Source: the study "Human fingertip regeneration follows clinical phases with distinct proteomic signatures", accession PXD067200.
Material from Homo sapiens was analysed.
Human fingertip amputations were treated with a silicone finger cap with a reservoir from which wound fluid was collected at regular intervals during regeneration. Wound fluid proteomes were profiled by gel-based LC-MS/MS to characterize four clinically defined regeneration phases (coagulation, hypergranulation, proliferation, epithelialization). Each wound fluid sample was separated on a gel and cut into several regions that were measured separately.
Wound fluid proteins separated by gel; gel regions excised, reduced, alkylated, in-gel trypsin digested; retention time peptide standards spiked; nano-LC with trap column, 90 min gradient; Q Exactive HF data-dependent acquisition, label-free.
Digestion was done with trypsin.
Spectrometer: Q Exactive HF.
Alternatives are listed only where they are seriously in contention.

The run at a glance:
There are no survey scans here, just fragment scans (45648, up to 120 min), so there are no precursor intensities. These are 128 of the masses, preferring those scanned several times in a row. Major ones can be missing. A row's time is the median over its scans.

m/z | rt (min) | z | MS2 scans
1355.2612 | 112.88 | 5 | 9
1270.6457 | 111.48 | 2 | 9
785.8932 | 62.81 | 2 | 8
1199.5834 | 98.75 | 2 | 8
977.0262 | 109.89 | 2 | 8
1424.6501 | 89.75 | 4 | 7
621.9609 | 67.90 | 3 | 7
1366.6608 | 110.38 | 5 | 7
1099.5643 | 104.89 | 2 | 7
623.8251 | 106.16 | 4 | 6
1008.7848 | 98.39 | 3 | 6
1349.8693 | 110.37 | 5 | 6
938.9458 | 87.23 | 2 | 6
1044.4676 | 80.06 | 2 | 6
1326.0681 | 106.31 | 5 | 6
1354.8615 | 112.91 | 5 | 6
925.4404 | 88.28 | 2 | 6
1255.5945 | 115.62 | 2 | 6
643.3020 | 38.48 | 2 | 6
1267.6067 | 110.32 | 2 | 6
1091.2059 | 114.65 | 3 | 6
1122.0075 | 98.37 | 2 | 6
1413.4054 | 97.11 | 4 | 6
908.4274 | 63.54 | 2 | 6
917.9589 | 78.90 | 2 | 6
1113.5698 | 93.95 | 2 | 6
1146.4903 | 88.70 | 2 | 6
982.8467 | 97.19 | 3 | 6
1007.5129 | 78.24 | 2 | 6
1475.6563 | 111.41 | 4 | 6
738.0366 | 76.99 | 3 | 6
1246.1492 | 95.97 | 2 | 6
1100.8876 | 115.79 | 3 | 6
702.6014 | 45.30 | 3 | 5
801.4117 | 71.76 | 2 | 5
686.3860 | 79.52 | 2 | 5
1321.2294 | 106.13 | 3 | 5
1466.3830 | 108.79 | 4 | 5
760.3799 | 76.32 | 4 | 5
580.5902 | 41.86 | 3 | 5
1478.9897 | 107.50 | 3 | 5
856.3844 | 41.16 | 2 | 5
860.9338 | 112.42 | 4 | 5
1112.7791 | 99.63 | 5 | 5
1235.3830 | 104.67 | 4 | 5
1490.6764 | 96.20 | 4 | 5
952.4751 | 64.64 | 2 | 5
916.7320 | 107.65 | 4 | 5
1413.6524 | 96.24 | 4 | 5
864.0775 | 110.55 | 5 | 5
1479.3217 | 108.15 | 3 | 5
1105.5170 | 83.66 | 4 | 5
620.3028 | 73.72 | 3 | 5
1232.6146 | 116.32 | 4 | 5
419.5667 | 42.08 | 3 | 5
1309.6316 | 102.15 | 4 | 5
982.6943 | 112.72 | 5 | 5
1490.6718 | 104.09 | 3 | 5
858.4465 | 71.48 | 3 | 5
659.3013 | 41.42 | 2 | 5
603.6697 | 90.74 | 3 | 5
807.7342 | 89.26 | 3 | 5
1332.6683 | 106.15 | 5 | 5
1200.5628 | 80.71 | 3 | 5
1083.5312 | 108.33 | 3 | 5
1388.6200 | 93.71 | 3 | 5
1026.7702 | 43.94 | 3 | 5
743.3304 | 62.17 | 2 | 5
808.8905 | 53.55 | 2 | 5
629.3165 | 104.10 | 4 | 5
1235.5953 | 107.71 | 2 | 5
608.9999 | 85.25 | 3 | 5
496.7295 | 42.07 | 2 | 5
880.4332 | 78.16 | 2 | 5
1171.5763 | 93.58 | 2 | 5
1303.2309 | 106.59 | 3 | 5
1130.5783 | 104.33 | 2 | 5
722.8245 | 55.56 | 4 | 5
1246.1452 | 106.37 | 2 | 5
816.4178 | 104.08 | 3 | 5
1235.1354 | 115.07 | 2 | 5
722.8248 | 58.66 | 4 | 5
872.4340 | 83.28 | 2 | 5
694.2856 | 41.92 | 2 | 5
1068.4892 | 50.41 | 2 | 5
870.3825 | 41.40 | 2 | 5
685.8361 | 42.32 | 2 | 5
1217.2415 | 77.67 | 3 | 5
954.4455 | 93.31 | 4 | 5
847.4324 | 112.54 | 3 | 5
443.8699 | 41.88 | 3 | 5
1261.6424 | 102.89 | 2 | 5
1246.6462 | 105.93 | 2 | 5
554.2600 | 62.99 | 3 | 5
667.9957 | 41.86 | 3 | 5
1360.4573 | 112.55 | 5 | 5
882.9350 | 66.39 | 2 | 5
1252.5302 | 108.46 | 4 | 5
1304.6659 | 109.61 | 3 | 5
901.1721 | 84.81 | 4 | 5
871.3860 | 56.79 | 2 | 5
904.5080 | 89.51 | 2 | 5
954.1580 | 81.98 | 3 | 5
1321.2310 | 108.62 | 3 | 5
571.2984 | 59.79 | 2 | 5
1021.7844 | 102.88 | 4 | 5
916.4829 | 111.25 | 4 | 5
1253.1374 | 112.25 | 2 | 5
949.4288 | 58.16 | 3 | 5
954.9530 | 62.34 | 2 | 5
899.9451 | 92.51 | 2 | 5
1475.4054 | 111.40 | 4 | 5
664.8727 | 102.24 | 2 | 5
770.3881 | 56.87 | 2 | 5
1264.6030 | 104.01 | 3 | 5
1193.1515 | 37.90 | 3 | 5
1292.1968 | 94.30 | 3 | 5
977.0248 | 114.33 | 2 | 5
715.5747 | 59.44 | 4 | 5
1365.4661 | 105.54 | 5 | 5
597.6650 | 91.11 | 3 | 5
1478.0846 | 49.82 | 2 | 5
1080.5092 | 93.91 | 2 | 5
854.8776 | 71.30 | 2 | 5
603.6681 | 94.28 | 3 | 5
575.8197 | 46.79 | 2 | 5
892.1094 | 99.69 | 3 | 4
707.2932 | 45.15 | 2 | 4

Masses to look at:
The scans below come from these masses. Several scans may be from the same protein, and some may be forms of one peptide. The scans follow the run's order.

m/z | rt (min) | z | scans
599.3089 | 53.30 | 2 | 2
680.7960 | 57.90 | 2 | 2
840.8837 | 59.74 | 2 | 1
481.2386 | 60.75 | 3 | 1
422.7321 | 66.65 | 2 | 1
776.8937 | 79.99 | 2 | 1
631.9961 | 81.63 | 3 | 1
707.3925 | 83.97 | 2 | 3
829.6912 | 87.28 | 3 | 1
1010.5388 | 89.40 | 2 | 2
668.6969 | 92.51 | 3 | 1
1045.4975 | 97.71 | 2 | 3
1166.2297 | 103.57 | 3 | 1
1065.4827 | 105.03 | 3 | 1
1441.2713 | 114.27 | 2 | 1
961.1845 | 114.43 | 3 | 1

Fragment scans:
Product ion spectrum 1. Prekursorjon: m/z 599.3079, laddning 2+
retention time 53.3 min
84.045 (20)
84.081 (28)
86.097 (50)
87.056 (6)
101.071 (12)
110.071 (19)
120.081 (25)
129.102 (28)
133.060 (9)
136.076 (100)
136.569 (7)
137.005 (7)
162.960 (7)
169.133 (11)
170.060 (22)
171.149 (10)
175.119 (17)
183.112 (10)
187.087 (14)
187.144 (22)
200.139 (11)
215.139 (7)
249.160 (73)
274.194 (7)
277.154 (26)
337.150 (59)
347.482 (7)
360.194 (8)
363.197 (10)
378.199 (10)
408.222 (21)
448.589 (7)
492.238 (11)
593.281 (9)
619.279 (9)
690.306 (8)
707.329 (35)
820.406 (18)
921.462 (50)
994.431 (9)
Identified fragments: y1 +R at 175.119; y3 +ST at 363.197; y4 +E at 492.238; y5 +T at 593.281; y6 +N at 707.329; y7 +L at 820.406; y8 +T at 921.462; b2 +YL at 277.154; b3 +T at 378.199; y6-NH3 at 690.306; b3-H2O at 360.194; a2 at 249.160; int(LT-CO) at 187.144; int(LT) at 215.139; imm. E-H2O at 84.045; imm. L/I at 86.097; imm. N at 87.056; imm. Y at 136.076
Sequences that fit:
1. YLTLNTESTR 99%
From: Cholinesterase (BCHE, P06276)

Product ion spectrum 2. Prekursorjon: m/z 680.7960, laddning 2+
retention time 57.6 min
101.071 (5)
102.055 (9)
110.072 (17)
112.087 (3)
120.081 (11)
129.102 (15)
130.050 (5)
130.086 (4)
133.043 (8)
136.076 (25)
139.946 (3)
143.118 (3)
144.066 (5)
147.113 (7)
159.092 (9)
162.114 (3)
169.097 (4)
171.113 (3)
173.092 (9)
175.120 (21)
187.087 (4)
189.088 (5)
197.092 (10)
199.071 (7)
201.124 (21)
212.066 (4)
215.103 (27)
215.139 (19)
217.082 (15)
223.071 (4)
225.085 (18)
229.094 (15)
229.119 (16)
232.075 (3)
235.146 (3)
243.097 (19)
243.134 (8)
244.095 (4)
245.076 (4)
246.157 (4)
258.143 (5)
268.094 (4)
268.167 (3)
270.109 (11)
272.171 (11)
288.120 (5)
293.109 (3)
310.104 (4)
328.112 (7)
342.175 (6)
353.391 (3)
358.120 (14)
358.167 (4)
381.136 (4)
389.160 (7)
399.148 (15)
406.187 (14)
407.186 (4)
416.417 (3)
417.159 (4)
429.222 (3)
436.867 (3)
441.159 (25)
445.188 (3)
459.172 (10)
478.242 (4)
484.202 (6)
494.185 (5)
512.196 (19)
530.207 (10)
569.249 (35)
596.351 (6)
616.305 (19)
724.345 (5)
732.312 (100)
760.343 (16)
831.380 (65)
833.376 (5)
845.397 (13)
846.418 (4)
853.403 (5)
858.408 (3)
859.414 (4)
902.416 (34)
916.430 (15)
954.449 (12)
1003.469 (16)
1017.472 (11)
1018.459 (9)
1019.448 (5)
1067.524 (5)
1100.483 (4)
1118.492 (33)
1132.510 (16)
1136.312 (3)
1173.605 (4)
Identified fragments: y1 +R at 175.120; y2 +A at 246.157; y3 +C(+57.02) at 406.187; y4 +Y at 569.249; y5 +Y at 732.312; y6 +V at 831.380; y7 +A at 902.416; y8 +T at 1003.469; y9 +D at 1118.492; b2 +(+42.01)-AE at 243.097; b3 +D at 358.120; b4 +T at 459.172; b5 +A at 530.207; y3-NH3 at 389.160; y9-H2O at 1100.483; b2-H2O at 225.085; b4-H2O at 441.159; b5-H2O at 512.196; a2 at 215.103; int(AV-CO) at 143.118; int(AV) at 171.113; int(TA) at 173.092; int(DT-CO) at 189.088; int(DT-H2O) at 199.071; int(DT) at 217.082; int(C(+57.02)A) at 232.075; int(ED) at 245.076; int(DTA-H2O) at 270.109; int(DTA) at 288.120; int(EDTA) at 417.159; imm. E at 102.055; imm. R-NH3 at 112.087; imm. C(cam) at 133.043; imm. Y at 136.076
Sequences that fit:
1. (+42.01)-AEDTAVYYC(+57.02)AR 85%
2. other 15%
From: Immunoglobulin alpha-2 heavy chain (P0DOX2) (or a close relative)

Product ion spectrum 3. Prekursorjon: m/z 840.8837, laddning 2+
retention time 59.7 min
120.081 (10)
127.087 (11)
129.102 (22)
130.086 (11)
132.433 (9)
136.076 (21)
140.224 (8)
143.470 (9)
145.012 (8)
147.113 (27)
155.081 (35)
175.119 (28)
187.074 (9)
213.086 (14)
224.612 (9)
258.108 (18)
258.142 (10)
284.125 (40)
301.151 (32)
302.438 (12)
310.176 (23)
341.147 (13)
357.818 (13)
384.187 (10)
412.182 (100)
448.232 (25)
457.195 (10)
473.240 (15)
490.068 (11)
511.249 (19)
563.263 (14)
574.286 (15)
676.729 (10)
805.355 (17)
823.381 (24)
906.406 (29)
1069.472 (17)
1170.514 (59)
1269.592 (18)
Identified fragments: y1 +K at 147.113; y2 +Y at 310.176; y3 +Y at 473.240; y4 +T at 574.286; y6 +C(+57.02)A at 805.355; y7 +T at 906.406; y8 +Y at 1069.472; y9 +T at 1170.514; y10 +V at 1269.592; b2 +(+26.02)-AG at 155.081; b3 +E at 284.125; b4 +Q at 412.182; b5 +V at 511.249; y1-H2O at 129.102; y1-NH3 at 130.086; a2 at 127.087; a4 at 384.187; int(EQ) at 258.108; imm. Y at 136.076
Sequences that fit:
1. (+26.02)-AGEQVTYTC(+57.02)ATYYK 90%
From: Complement factor H (CFH, P08603)

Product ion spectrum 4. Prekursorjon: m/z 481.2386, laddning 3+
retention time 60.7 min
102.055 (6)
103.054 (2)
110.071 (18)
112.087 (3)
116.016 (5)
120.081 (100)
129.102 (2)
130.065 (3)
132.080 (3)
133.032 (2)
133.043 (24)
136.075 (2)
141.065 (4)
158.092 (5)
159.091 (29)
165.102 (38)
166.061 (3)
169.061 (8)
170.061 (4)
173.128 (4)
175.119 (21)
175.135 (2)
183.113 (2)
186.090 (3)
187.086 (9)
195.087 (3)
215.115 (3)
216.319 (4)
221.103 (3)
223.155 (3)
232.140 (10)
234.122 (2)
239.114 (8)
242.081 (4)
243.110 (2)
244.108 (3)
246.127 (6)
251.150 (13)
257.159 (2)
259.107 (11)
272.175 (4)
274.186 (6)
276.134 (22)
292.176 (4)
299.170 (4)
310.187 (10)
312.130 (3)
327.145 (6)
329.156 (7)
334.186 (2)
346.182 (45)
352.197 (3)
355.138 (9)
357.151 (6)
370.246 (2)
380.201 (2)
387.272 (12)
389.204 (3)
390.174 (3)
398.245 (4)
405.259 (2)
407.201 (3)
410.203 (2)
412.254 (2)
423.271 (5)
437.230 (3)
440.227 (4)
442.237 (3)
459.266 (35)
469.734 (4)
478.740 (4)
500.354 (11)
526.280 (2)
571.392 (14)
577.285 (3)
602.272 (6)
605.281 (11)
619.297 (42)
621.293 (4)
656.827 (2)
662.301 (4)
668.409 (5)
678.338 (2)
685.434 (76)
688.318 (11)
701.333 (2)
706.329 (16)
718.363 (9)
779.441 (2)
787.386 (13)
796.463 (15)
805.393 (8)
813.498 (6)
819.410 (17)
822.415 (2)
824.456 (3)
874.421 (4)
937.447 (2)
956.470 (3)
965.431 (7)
Identified fragments: y1 +R at 175.119; y2 +G at 232.140; y3 +N at 346.182; y4 +I at 459.266; y5 +C(+57.02) at 619.297; y6 +V at 718.363; y7 +T at 819.410; y8 +H at 956.470; y8++ at 478.740; y11++ +GWI at 656.827; y1-NH3 at 158.092; y2-NH3 at 215.115; y3-NH3 at 329.156; y4-NH3 at 442.237; y5-NH3 at 602.272; y6-NH3 at 701.333; y8-H2O++ at 469.734; y9-H2O++ at 526.280; b2-H2O at 169.061; b3-H2O at 355.138; b5-H2O at 605.281; b6-H2O at 706.329; b7-H2O at 805.393; b8-H2O at 965.431; a1 at 102.055; int(IHT-H2O) at 334.186; int(IHT) at 352.197; int(WIH) at 437.230; imm. H at 110.071; imm. R-NH3 at 112.087; imm. C(cam) at 133.043; imm. W at 159.091
Sequences that fit:
1. EGWIHTVC(+57.02)INGR 99%
From: Complement factor H (CFH, P08603)
Likely interfering peptide: FQNALLVR [z=2] - y2 at 274.186; b2 at 276.134; y3 at 387.272; b3 at 390.174; y4 at 500.354; y5 at 571.392; y6 at 685.434

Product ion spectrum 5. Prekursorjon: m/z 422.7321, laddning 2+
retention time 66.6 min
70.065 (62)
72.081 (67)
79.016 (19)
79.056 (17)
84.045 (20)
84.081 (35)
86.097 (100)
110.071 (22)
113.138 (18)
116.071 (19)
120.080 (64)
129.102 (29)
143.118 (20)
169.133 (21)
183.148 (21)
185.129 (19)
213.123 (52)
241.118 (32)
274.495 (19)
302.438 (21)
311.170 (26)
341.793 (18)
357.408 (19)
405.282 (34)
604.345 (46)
Identified fragments: y1 +P at 116.071; b2-NH3 at 241.118; b3-H2O at 311.170; imm. P at 70.065; imm. E-H2O at 84.045; imm. K-NH3 at 84.081; imm. L/I at 86.097
Sequences that fit:
1. KEATWLP 60%
2. other 40%
From: Small integral membrane protein 42 (SMIM42, A0A5F9ZH02), if the peptide is right

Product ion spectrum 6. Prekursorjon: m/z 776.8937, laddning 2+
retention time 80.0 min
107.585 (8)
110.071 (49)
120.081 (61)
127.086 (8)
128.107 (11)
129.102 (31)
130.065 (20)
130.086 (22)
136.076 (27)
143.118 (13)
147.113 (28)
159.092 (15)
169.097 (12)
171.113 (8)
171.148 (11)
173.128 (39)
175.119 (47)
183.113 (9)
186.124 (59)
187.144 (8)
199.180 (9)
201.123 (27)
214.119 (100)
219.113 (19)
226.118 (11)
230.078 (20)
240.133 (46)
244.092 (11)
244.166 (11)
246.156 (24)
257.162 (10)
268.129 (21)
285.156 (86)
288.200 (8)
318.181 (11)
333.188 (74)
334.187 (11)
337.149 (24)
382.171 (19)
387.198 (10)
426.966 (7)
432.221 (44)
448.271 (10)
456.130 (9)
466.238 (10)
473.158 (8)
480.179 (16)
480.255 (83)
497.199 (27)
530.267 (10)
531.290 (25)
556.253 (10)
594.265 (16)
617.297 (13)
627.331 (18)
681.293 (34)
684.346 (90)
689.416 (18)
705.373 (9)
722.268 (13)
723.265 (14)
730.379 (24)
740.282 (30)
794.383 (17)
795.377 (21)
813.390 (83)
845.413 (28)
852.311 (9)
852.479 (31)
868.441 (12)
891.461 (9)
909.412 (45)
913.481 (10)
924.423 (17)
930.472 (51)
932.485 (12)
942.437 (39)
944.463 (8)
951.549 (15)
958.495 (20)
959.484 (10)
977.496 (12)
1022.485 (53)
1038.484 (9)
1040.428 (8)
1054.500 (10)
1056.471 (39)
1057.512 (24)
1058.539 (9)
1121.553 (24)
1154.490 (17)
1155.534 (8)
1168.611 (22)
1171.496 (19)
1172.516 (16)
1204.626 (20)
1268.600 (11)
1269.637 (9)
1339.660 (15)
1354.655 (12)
Identified fragments: y1 +R at 175.119; y6 at 594.265; y7 +S at 681.293; y8 +I at 794.383; y9 +D at 909.412; y10 +I at 1022.485; y11 +V at 1121.553; y13 +AF at 1339.660; b2 +NV at 214.119; b3 +A at 285.156; b4 +F at 432.221; b5 +V at 531.290; y6-CH4SO at 530.267; y7-CH4SO at 617.297; y8-CH4SO at 730.379; y9-CH4SO at 845.413; y10-CH4SO at 958.495; y12-CH4SO at 1204.626; b3-NH3 at 268.129; a2 at 186.124; a3 at 257.162; int(VAF) at 318.181; imm. F at 120.081
Sequences that fit:
1. NVAFVIDISGSM(+15.99)AGR 99%
From: Inter-alpha-trypsin inhibitor heavy chain H3 (ITIH3, Q06033)

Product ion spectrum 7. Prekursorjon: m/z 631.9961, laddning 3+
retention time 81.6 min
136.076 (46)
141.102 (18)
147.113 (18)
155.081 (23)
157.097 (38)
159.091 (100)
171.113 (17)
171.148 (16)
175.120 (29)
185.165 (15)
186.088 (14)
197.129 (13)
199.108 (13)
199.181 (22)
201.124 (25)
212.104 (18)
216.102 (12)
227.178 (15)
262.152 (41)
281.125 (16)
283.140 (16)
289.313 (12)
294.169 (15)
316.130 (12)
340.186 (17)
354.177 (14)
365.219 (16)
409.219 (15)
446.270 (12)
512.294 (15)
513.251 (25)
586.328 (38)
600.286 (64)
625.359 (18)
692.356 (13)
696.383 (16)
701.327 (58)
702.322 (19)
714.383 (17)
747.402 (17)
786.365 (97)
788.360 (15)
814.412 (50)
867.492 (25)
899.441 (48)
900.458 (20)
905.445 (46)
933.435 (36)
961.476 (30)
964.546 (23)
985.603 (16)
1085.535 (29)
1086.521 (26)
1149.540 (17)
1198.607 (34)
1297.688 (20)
Identified fragments: y1 +R at 175.120; y4 +SHN at 513.251; y5 +S at 600.286; y6 +W at 786.365; y7 +L at 899.441; y8 +W at 1085.535; y9 +L at 1198.607; y10 +V at 1297.688; b2 +VG at 157.097; int(PNA) at 283.140; int(PNAA) at 354.177; imm. W at 159.091
Sequences that fit:
1. VGSPNAAVLWLWSSHNR 99%
From: Sulfhydryl oxidase 1 (QSOX1, O00391)

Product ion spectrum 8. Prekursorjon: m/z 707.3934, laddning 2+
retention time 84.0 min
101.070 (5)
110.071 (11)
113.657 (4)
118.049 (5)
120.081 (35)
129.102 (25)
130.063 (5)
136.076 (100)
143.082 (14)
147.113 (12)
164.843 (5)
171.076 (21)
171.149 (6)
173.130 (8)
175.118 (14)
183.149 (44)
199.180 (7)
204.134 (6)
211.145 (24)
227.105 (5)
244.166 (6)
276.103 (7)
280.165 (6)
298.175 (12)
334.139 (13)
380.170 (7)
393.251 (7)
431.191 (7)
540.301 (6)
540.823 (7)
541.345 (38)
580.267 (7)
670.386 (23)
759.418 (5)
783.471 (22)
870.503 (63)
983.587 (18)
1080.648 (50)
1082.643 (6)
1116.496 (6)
Identified fragments: y1 +R at 175.118; y5 at 541.345; y6 +E at 670.386; y7 +I at 783.471; y8 +S at 870.503; y9 +L at 983.587; y10 +P at 1080.648; y10++ at 540.823; b2 +(+42.01)-GA at 171.076; b3 +Y at 334.139; b4 +P at 431.191; a2 at 143.082; int(PL-CO) at 183.149; int(PL) at 211.145; int(PLS-H2O) at 280.165; int(PLS) at 298.175; int(PLSIE) at 540.301; imm. Y at 136.076
Sequences that fit:
1. (+42.01)-GAYPLSIEPIGVR 85%
2. other 15%
From: Ceruloplasmin (CP, P00450)

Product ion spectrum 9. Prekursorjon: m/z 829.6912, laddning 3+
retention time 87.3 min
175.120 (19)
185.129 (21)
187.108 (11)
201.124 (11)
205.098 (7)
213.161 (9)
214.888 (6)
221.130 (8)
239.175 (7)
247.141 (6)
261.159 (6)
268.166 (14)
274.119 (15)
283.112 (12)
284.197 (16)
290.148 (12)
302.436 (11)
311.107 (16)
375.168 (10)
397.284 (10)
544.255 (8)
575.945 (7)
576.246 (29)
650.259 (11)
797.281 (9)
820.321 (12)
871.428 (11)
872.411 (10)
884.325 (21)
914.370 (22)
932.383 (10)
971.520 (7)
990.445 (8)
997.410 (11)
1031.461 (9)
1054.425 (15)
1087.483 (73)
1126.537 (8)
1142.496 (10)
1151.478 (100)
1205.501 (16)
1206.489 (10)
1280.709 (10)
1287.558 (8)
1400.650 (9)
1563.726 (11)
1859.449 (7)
Identified fragments: y1 +R at 175.120; y2 +D at 290.148; y5 +C(+57.02)AE at 650.259; y7 +SM(+15.99) at 884.325; y8 +L at 997.410; y9 +G at 1054.425; y10 +P at 1151.478; y10++ at 576.246; b2 +M(+15.99)Y at 311.107; b8 at 932.383; y7-CH4SO at 820.321; y10-CH4SO at 1087.483; b8-H2O at 914.370; b11-H2O at 1205.501; b11-NH3 at 1206.489; a2 at 283.112; int(SV) at 187.108; int(SL) at 201.124; int(FG) at 205.098; int(LPG) at 268.166
Sequences that fit:
1. M(+15.99)YSVNGYTFGSLPGLSM(+15.99)C(+57.02)AEDR 90%
From: Ceruloplasmin (CP, P00450)

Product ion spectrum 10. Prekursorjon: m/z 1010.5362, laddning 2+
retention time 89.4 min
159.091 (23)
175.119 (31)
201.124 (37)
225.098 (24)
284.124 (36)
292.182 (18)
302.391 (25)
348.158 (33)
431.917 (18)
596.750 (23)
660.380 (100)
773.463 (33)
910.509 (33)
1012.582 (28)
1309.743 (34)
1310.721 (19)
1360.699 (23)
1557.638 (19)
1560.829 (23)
Identified fragments: y1 +R at 175.119; y6 at 660.380; y7 +L at 773.463; y8 +H at 910.509; y12 at 1309.743; b2 +SL at 201.124; b3 +M(+15.99) at 348.158; b12 at 1360.699
Sequences that fit:
1. SLM(+15.99)LSYNAITHLPAGIFR 90%
From: Carboxypeptidase N subunit 2 (CPN2, P22792)

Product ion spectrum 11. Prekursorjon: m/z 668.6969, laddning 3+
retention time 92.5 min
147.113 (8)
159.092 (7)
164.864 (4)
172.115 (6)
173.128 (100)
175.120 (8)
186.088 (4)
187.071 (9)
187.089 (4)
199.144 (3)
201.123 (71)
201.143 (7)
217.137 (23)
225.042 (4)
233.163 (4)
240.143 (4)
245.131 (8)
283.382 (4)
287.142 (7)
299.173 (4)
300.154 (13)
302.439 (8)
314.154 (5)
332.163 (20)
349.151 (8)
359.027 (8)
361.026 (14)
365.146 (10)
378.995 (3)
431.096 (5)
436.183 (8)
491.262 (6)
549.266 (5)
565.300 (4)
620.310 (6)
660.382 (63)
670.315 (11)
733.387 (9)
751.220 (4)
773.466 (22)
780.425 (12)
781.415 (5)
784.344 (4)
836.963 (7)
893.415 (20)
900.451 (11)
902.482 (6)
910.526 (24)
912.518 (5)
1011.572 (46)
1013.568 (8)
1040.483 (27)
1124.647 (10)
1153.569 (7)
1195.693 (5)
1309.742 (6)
Against scan 10, this peptide measures about 15.99 Da lighter. Recurring here: scan 10's b2, y1, y6, y7, y8 and y12. Shifted by that mass: scan 10's b3 to 332.163.
Identified fragments: y1 +R at 175.120; y6 at 660.382; y7 +L at 773.466; y8 +H at 910.526; y9 +T at 1011.572; y10 +I at 1124.647; y11 +A at 1195.693; y12 +N at 1309.742; y14++ +SY at 780.425; y15++ +L at 836.963; y16++ +M at 902.482; b2 +SL at 201.123; b3 +M at 332.163; b3-H2O at 314.154; a2 at 173.128; int(NA) at 186.088; int(LM-CO) at 217.137; int(LM) at 245.131; int(NAI) at 299.173; int(YNA) at 349.151; int(SYN) at 365.146; int(SYNA) at 436.183
Sequences that fit:
1. SLMLSYNAITHLPAGIFR 99%
From: Carboxypeptidase N subunit 2 (CPN2, P22792)

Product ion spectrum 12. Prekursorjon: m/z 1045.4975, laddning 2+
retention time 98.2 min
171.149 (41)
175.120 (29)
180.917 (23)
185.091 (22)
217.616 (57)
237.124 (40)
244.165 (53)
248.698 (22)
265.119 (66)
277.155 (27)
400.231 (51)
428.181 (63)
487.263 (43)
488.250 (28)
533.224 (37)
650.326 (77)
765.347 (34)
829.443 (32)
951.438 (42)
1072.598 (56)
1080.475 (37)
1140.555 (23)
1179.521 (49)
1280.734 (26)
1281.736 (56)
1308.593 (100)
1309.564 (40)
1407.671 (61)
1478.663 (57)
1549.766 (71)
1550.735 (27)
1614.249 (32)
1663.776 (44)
Identified fragments: y1 +R at 175.120; y3 +PQ at 400.231; y4 +S at 487.263; y5 +Y at 650.326; y6 +D at 765.347; y7 +W at 951.438; y8 +E at 1080.475; y9 +V at 1179.521; y10 +E at 1308.593; y11 +V at 1407.671; y12 +A at 1478.663; b2 +TY at 265.119; b3 +Y at 428.181; a2 at 237.124; int(SP) at 185.091; int(YI) at 277.155
Sequences that fit:
1. TYYIAAVEVEWDYSPQR 99%
From: Ceruloplasmin (CP, P00450)

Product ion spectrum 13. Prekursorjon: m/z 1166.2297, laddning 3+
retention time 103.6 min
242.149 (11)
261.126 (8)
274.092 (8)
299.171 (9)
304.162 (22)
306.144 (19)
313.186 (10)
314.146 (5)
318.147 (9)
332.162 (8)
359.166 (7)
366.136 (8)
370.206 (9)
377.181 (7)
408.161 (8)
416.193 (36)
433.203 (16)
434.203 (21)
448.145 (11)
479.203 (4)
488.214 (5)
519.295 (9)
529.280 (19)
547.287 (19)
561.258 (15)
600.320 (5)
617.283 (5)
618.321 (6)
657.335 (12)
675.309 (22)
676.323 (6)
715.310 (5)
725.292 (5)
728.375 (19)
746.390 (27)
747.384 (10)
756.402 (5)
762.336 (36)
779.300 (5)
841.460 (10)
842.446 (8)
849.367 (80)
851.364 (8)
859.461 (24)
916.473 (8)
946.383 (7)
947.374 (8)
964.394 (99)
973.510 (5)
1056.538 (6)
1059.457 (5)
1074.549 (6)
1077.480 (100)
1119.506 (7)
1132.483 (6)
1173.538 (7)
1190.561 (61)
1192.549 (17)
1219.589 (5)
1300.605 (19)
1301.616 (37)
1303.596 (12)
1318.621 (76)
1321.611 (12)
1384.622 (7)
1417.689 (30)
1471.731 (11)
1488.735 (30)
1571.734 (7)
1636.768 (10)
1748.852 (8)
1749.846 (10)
Identified fragments: y2 +ER at 304.162; y3 +E at 433.203; y4 +Q at 561.258; y5 +N at 675.309; y6 +S at 762.336; y7 +S at 849.367; y8 +D at 964.394; y9 +L at 1077.480; y10 +L at 1190.561; y11 +Q at 1318.621; y12 +V at 1417.689; y13 +A at 1488.735; b3 +SFA at 306.144; b4 +A at 377.181; b5 +G at 434.203; b6 +I at 547.287; b8 +QA at 746.390; b9 +L at 859.461; b11 +GG at 973.510; b12 +T at 1074.549; y8-H2O at 946.383; y8-NH3 at 947.374; y9-H2O at 1059.457; y10-NH3 at 1173.538; y11-H2O at 1300.605; b5-H2O at 416.193; b6-H2O at 529.280; b7-H2O at 657.335; b8-H2O at 728.375; b9-H2O at 841.460; b9-NH3 at 842.446; b12-H2O at 1056.538; a6 at 519.295; int(IQ) at 242.149; int(M(+15.99)L) at 261.126; int(GIQ) at 299.171; int(IQA) at 313.186; int(M(+15.99)AV) at 318.147; int(AM(+15.99)L) at 332.162; int(AGIQ) at 370.206; int(M(+15.99)LM(+15.99)) at 408.161
Sequences that fit:
1. SFAAGIQALGGTNINDAM(+15.99)LM(+15.99)AVQLLDSSNQEER 99%
From: Inter-alpha-trypsin inhibitor heavy chain H4 (ITIH4, Q14624)

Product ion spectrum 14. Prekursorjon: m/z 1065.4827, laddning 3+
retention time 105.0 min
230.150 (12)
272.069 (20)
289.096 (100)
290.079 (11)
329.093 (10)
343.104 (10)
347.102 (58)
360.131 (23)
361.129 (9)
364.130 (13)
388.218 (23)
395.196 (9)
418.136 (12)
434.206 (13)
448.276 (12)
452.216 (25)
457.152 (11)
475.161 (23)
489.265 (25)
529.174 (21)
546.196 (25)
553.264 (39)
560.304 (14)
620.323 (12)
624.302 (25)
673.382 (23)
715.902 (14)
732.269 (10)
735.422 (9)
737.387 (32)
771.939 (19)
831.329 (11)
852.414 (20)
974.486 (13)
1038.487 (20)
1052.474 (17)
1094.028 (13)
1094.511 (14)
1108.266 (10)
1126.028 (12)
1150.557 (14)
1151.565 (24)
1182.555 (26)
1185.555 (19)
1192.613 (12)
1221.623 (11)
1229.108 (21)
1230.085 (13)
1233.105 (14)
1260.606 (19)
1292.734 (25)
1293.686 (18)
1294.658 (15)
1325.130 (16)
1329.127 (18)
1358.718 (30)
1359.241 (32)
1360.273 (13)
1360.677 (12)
Identified fragments: y3 +TM(+15.99)K at 395.196; y4 +G at 452.216; y5 +T at 553.264; y6 +A at 624.302; y7 +L at 737.387; y8 +D at 852.414; y9 +W at 1038.487; y10 +F at 1185.555; y17++ at 1052.474; y18++ +F at 1126.028; y19++ +L at 1182.555; y21++ +GV at 1260.606; y22++ +E at 1325.130; b3 +GEC(+57.02) at 347.102; b4 +Q at 475.161; b5 +A at 546.196; b7 +EG at 732.269; b8 +V at 831.329; y2-CH4SO at 230.150; y4-CH4SO at 388.218; y4-H2O at 434.206; y5-CH4SO at 489.265; y6-CH4SO at 560.304; y19-CH4SO++ at 1150.557; b3-H2O at 329.093; b4-H2O at 457.152; b5-NH3 at 529.174; int(EC(+57.02)-H2O) at 272.069; int(C(+57.02)Q) at 289.096; int(EC(+57.02)) at 290.079; int(C(+57.02)QA) at 360.131; int(EC(+57.02)Q) at 418.136
Sequences that fit:
1. GEC(+57.02)QAEGVLFFQGDREWFWDLATGTM(+15.99)K 99%
From: Hemopexin (HPX, P02790)

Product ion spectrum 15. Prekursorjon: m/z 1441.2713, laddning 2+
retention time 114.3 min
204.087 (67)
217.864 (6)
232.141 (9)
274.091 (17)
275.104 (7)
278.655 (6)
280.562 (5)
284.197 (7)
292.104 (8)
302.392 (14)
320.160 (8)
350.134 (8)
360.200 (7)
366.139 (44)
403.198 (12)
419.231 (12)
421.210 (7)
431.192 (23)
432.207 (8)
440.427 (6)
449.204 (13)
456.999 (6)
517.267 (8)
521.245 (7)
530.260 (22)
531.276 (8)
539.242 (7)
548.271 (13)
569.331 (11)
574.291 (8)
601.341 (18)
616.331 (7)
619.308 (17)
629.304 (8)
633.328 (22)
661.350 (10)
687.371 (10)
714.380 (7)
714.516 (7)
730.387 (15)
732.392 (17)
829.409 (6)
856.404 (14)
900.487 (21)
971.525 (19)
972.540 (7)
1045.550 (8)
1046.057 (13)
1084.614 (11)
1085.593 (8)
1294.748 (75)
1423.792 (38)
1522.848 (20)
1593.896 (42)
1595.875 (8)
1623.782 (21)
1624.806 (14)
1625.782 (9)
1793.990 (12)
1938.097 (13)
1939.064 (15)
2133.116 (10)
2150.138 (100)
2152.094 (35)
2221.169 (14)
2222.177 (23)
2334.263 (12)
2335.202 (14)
Identified fragments: y2 +GR at 232.141; y3 +Q at 360.200; y6 +AGL at 601.341; y7 +E at 730.387; y9 +GL at 900.487; y10 +A at 971.525; y11 +L at 1084.614; y13 +PL at 1294.748; y14 +E at 1423.792; y15 +V at 1522.848; y16 +A at 1593.896; y18 +TV at 1793.990; y22 at 2150.138; y23 +A at 2221.169; y24 +L at 2334.263; b3 +EYG at 350.134; b4 +V at 449.204; b5 +V at 548.271; b6 +L at 661.350; b7 +A at 732.392; y22-NH3 at 2133.116; b2-H2O at 275.104; b4-H2O at 431.192; b5-H2O at 530.260; b7-H2O at 714.380; a4 at 421.210; int(VLA) at 284.197; int(YGV) at 320.160; int(YGVV) at 419.231; y23 13C at 2222.177
Sequences that fit:
1. EYGVVLAPDGSTVAVEPLLAGLEAGLQGR 99%
From: N-acetylmuramoyl-L-alanine amidase (PGLYRP2, Q96PD5)

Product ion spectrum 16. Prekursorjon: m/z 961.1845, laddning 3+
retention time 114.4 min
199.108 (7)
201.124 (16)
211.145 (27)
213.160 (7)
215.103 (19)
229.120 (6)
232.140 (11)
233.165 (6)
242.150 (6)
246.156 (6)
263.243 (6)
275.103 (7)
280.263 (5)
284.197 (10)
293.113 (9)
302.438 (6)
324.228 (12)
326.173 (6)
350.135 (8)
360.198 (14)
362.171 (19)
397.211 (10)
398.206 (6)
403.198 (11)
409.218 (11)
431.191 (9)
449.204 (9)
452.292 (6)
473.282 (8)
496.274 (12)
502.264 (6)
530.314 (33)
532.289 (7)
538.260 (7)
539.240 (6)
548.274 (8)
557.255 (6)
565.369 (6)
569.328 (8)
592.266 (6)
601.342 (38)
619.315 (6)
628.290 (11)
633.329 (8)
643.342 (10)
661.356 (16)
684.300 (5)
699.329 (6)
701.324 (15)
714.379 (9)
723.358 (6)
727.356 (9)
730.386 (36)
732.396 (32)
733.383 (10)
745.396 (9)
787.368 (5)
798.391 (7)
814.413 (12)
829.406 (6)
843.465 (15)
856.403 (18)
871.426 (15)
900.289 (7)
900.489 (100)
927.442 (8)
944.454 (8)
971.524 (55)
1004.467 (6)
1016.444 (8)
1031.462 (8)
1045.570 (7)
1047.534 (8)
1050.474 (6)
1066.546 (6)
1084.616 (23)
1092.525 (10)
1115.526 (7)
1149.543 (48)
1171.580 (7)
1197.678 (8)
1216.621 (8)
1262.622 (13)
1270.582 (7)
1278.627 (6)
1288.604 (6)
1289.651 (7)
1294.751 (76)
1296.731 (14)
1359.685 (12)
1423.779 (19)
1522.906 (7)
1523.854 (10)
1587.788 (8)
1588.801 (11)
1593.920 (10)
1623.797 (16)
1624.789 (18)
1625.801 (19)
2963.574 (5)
Same neutral mass as scan 15, in a different charge state and at about the same time. The peaks in common include that scan's y6, y7, y9, y10, y11, y13, y14 and y16.
Identified fragments: y2 +GR at 232.140; y3 +Q at 360.198; y4 +L at 473.282; y5 +G at 530.314; y6 +A at 601.342; y7 +E at 730.386; y8 +L at 843.465; y9 +G at 900.489; y10 +A at 971.524; y11 +L at 1084.616; y12 +L at 1197.678; y13 +P at 1294.751; y14 +E at 1423.779; y16 +AV at 1593.920; b2 +EY at 293.113; b3 +G at 350.135; b4 +V at 449.204; b5 +V at 548.274; b6 +L at 661.356; b7 +A at 732.396; b14 at 1359.685; b16 +VE at 1587.788; b2-H2O at 275.103; b4-H2O at 431.191; b6-H2O at 643.342; b7-H2O at 714.379; b12-H2O at 1171.580; int(TV) at 201.124; int(PL) at 211.145; int(VL) at 213.160; int(VE) at 229.120; int(LQ) at 242.150; int(VLA) at 284.197; int(PLL) at 324.228; int(VEP) at 326.173; int(LAPD) at 397.211; int(PDGSTV) at 557.255; int(PLLAGL) at 565.369; b16 13C at 1588.801
Sequences that fit:
1. EYGVVLAPDGSTVAVEPLLAGLEAGLQGR 99%
From: N-acetylmuramoyl-L-alanine amidase (PGLYRP2, Q96PD5)

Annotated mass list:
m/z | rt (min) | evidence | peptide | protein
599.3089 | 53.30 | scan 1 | YLTLNTESTR | BCHE
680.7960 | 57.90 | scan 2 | (+42.01)-AEDTAVYYC(+57.02)AR | Immunoglobulin alpha-2 heavy chain (P0DOX2) (or a close relative)
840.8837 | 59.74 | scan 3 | (+26.02)-AGEQVTYTC(+57.02)ATYYK | CFH
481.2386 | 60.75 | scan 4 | EGWIHTVC(+57.02)INGR | CFH
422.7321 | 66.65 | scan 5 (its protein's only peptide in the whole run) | KEATWLP (uncertain) | SMIM42, if the peptide is right (rests on one peptide)
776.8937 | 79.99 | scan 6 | NVAFVIDISGSM(+15.99)AGR | ITIH3
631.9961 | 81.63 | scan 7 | VGSPNAAVLWLWSSHNR | QSOX1
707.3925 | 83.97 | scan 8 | (+42.01)-GAYPLSIEPIGVR | CP
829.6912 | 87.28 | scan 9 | M(+15.99)YSVNGYTFGSLPGLSM(+15.99)C(+57.02)AEDR | CP
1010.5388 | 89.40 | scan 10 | SLM(+15.99)LSYNAITHLPAGIFR | CPN2
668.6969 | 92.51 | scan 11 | SLMLSYNAITHLPAGIFR | CPN2
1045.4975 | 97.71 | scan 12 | TYYIAAVEVEWDYSPQR | CP
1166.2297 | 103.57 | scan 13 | SFAAGIQALGGTNINDAM(+15.99)LM(+15.99)AVQLLDSSNQEER | ITIH4
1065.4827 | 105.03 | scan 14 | GEC(+57.02)QAEGVLFFQGDREWFWDLATGTM(+15.99)K | HPX
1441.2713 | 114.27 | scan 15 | EYGVVLAPDGSTVAVEPLLAGLEAGLQGR | PGLYRP2
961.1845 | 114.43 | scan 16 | EYGVVLAPDGSTVAVEPLLAGLEAGLQGR | PGLYRP2

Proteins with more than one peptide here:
- Scans 3 and 4: 2 peptides of Complement factor H (CFH, P08603). These scans cover residues 785-796 and 1010-1023 of its 1231 residues.
- Scans 8, 9 and 12: 3 peptides of Ceruloplasmin (CP, P00450). These scans cover residues 259-280, 469-481 and 733-749 of its 1065 residues.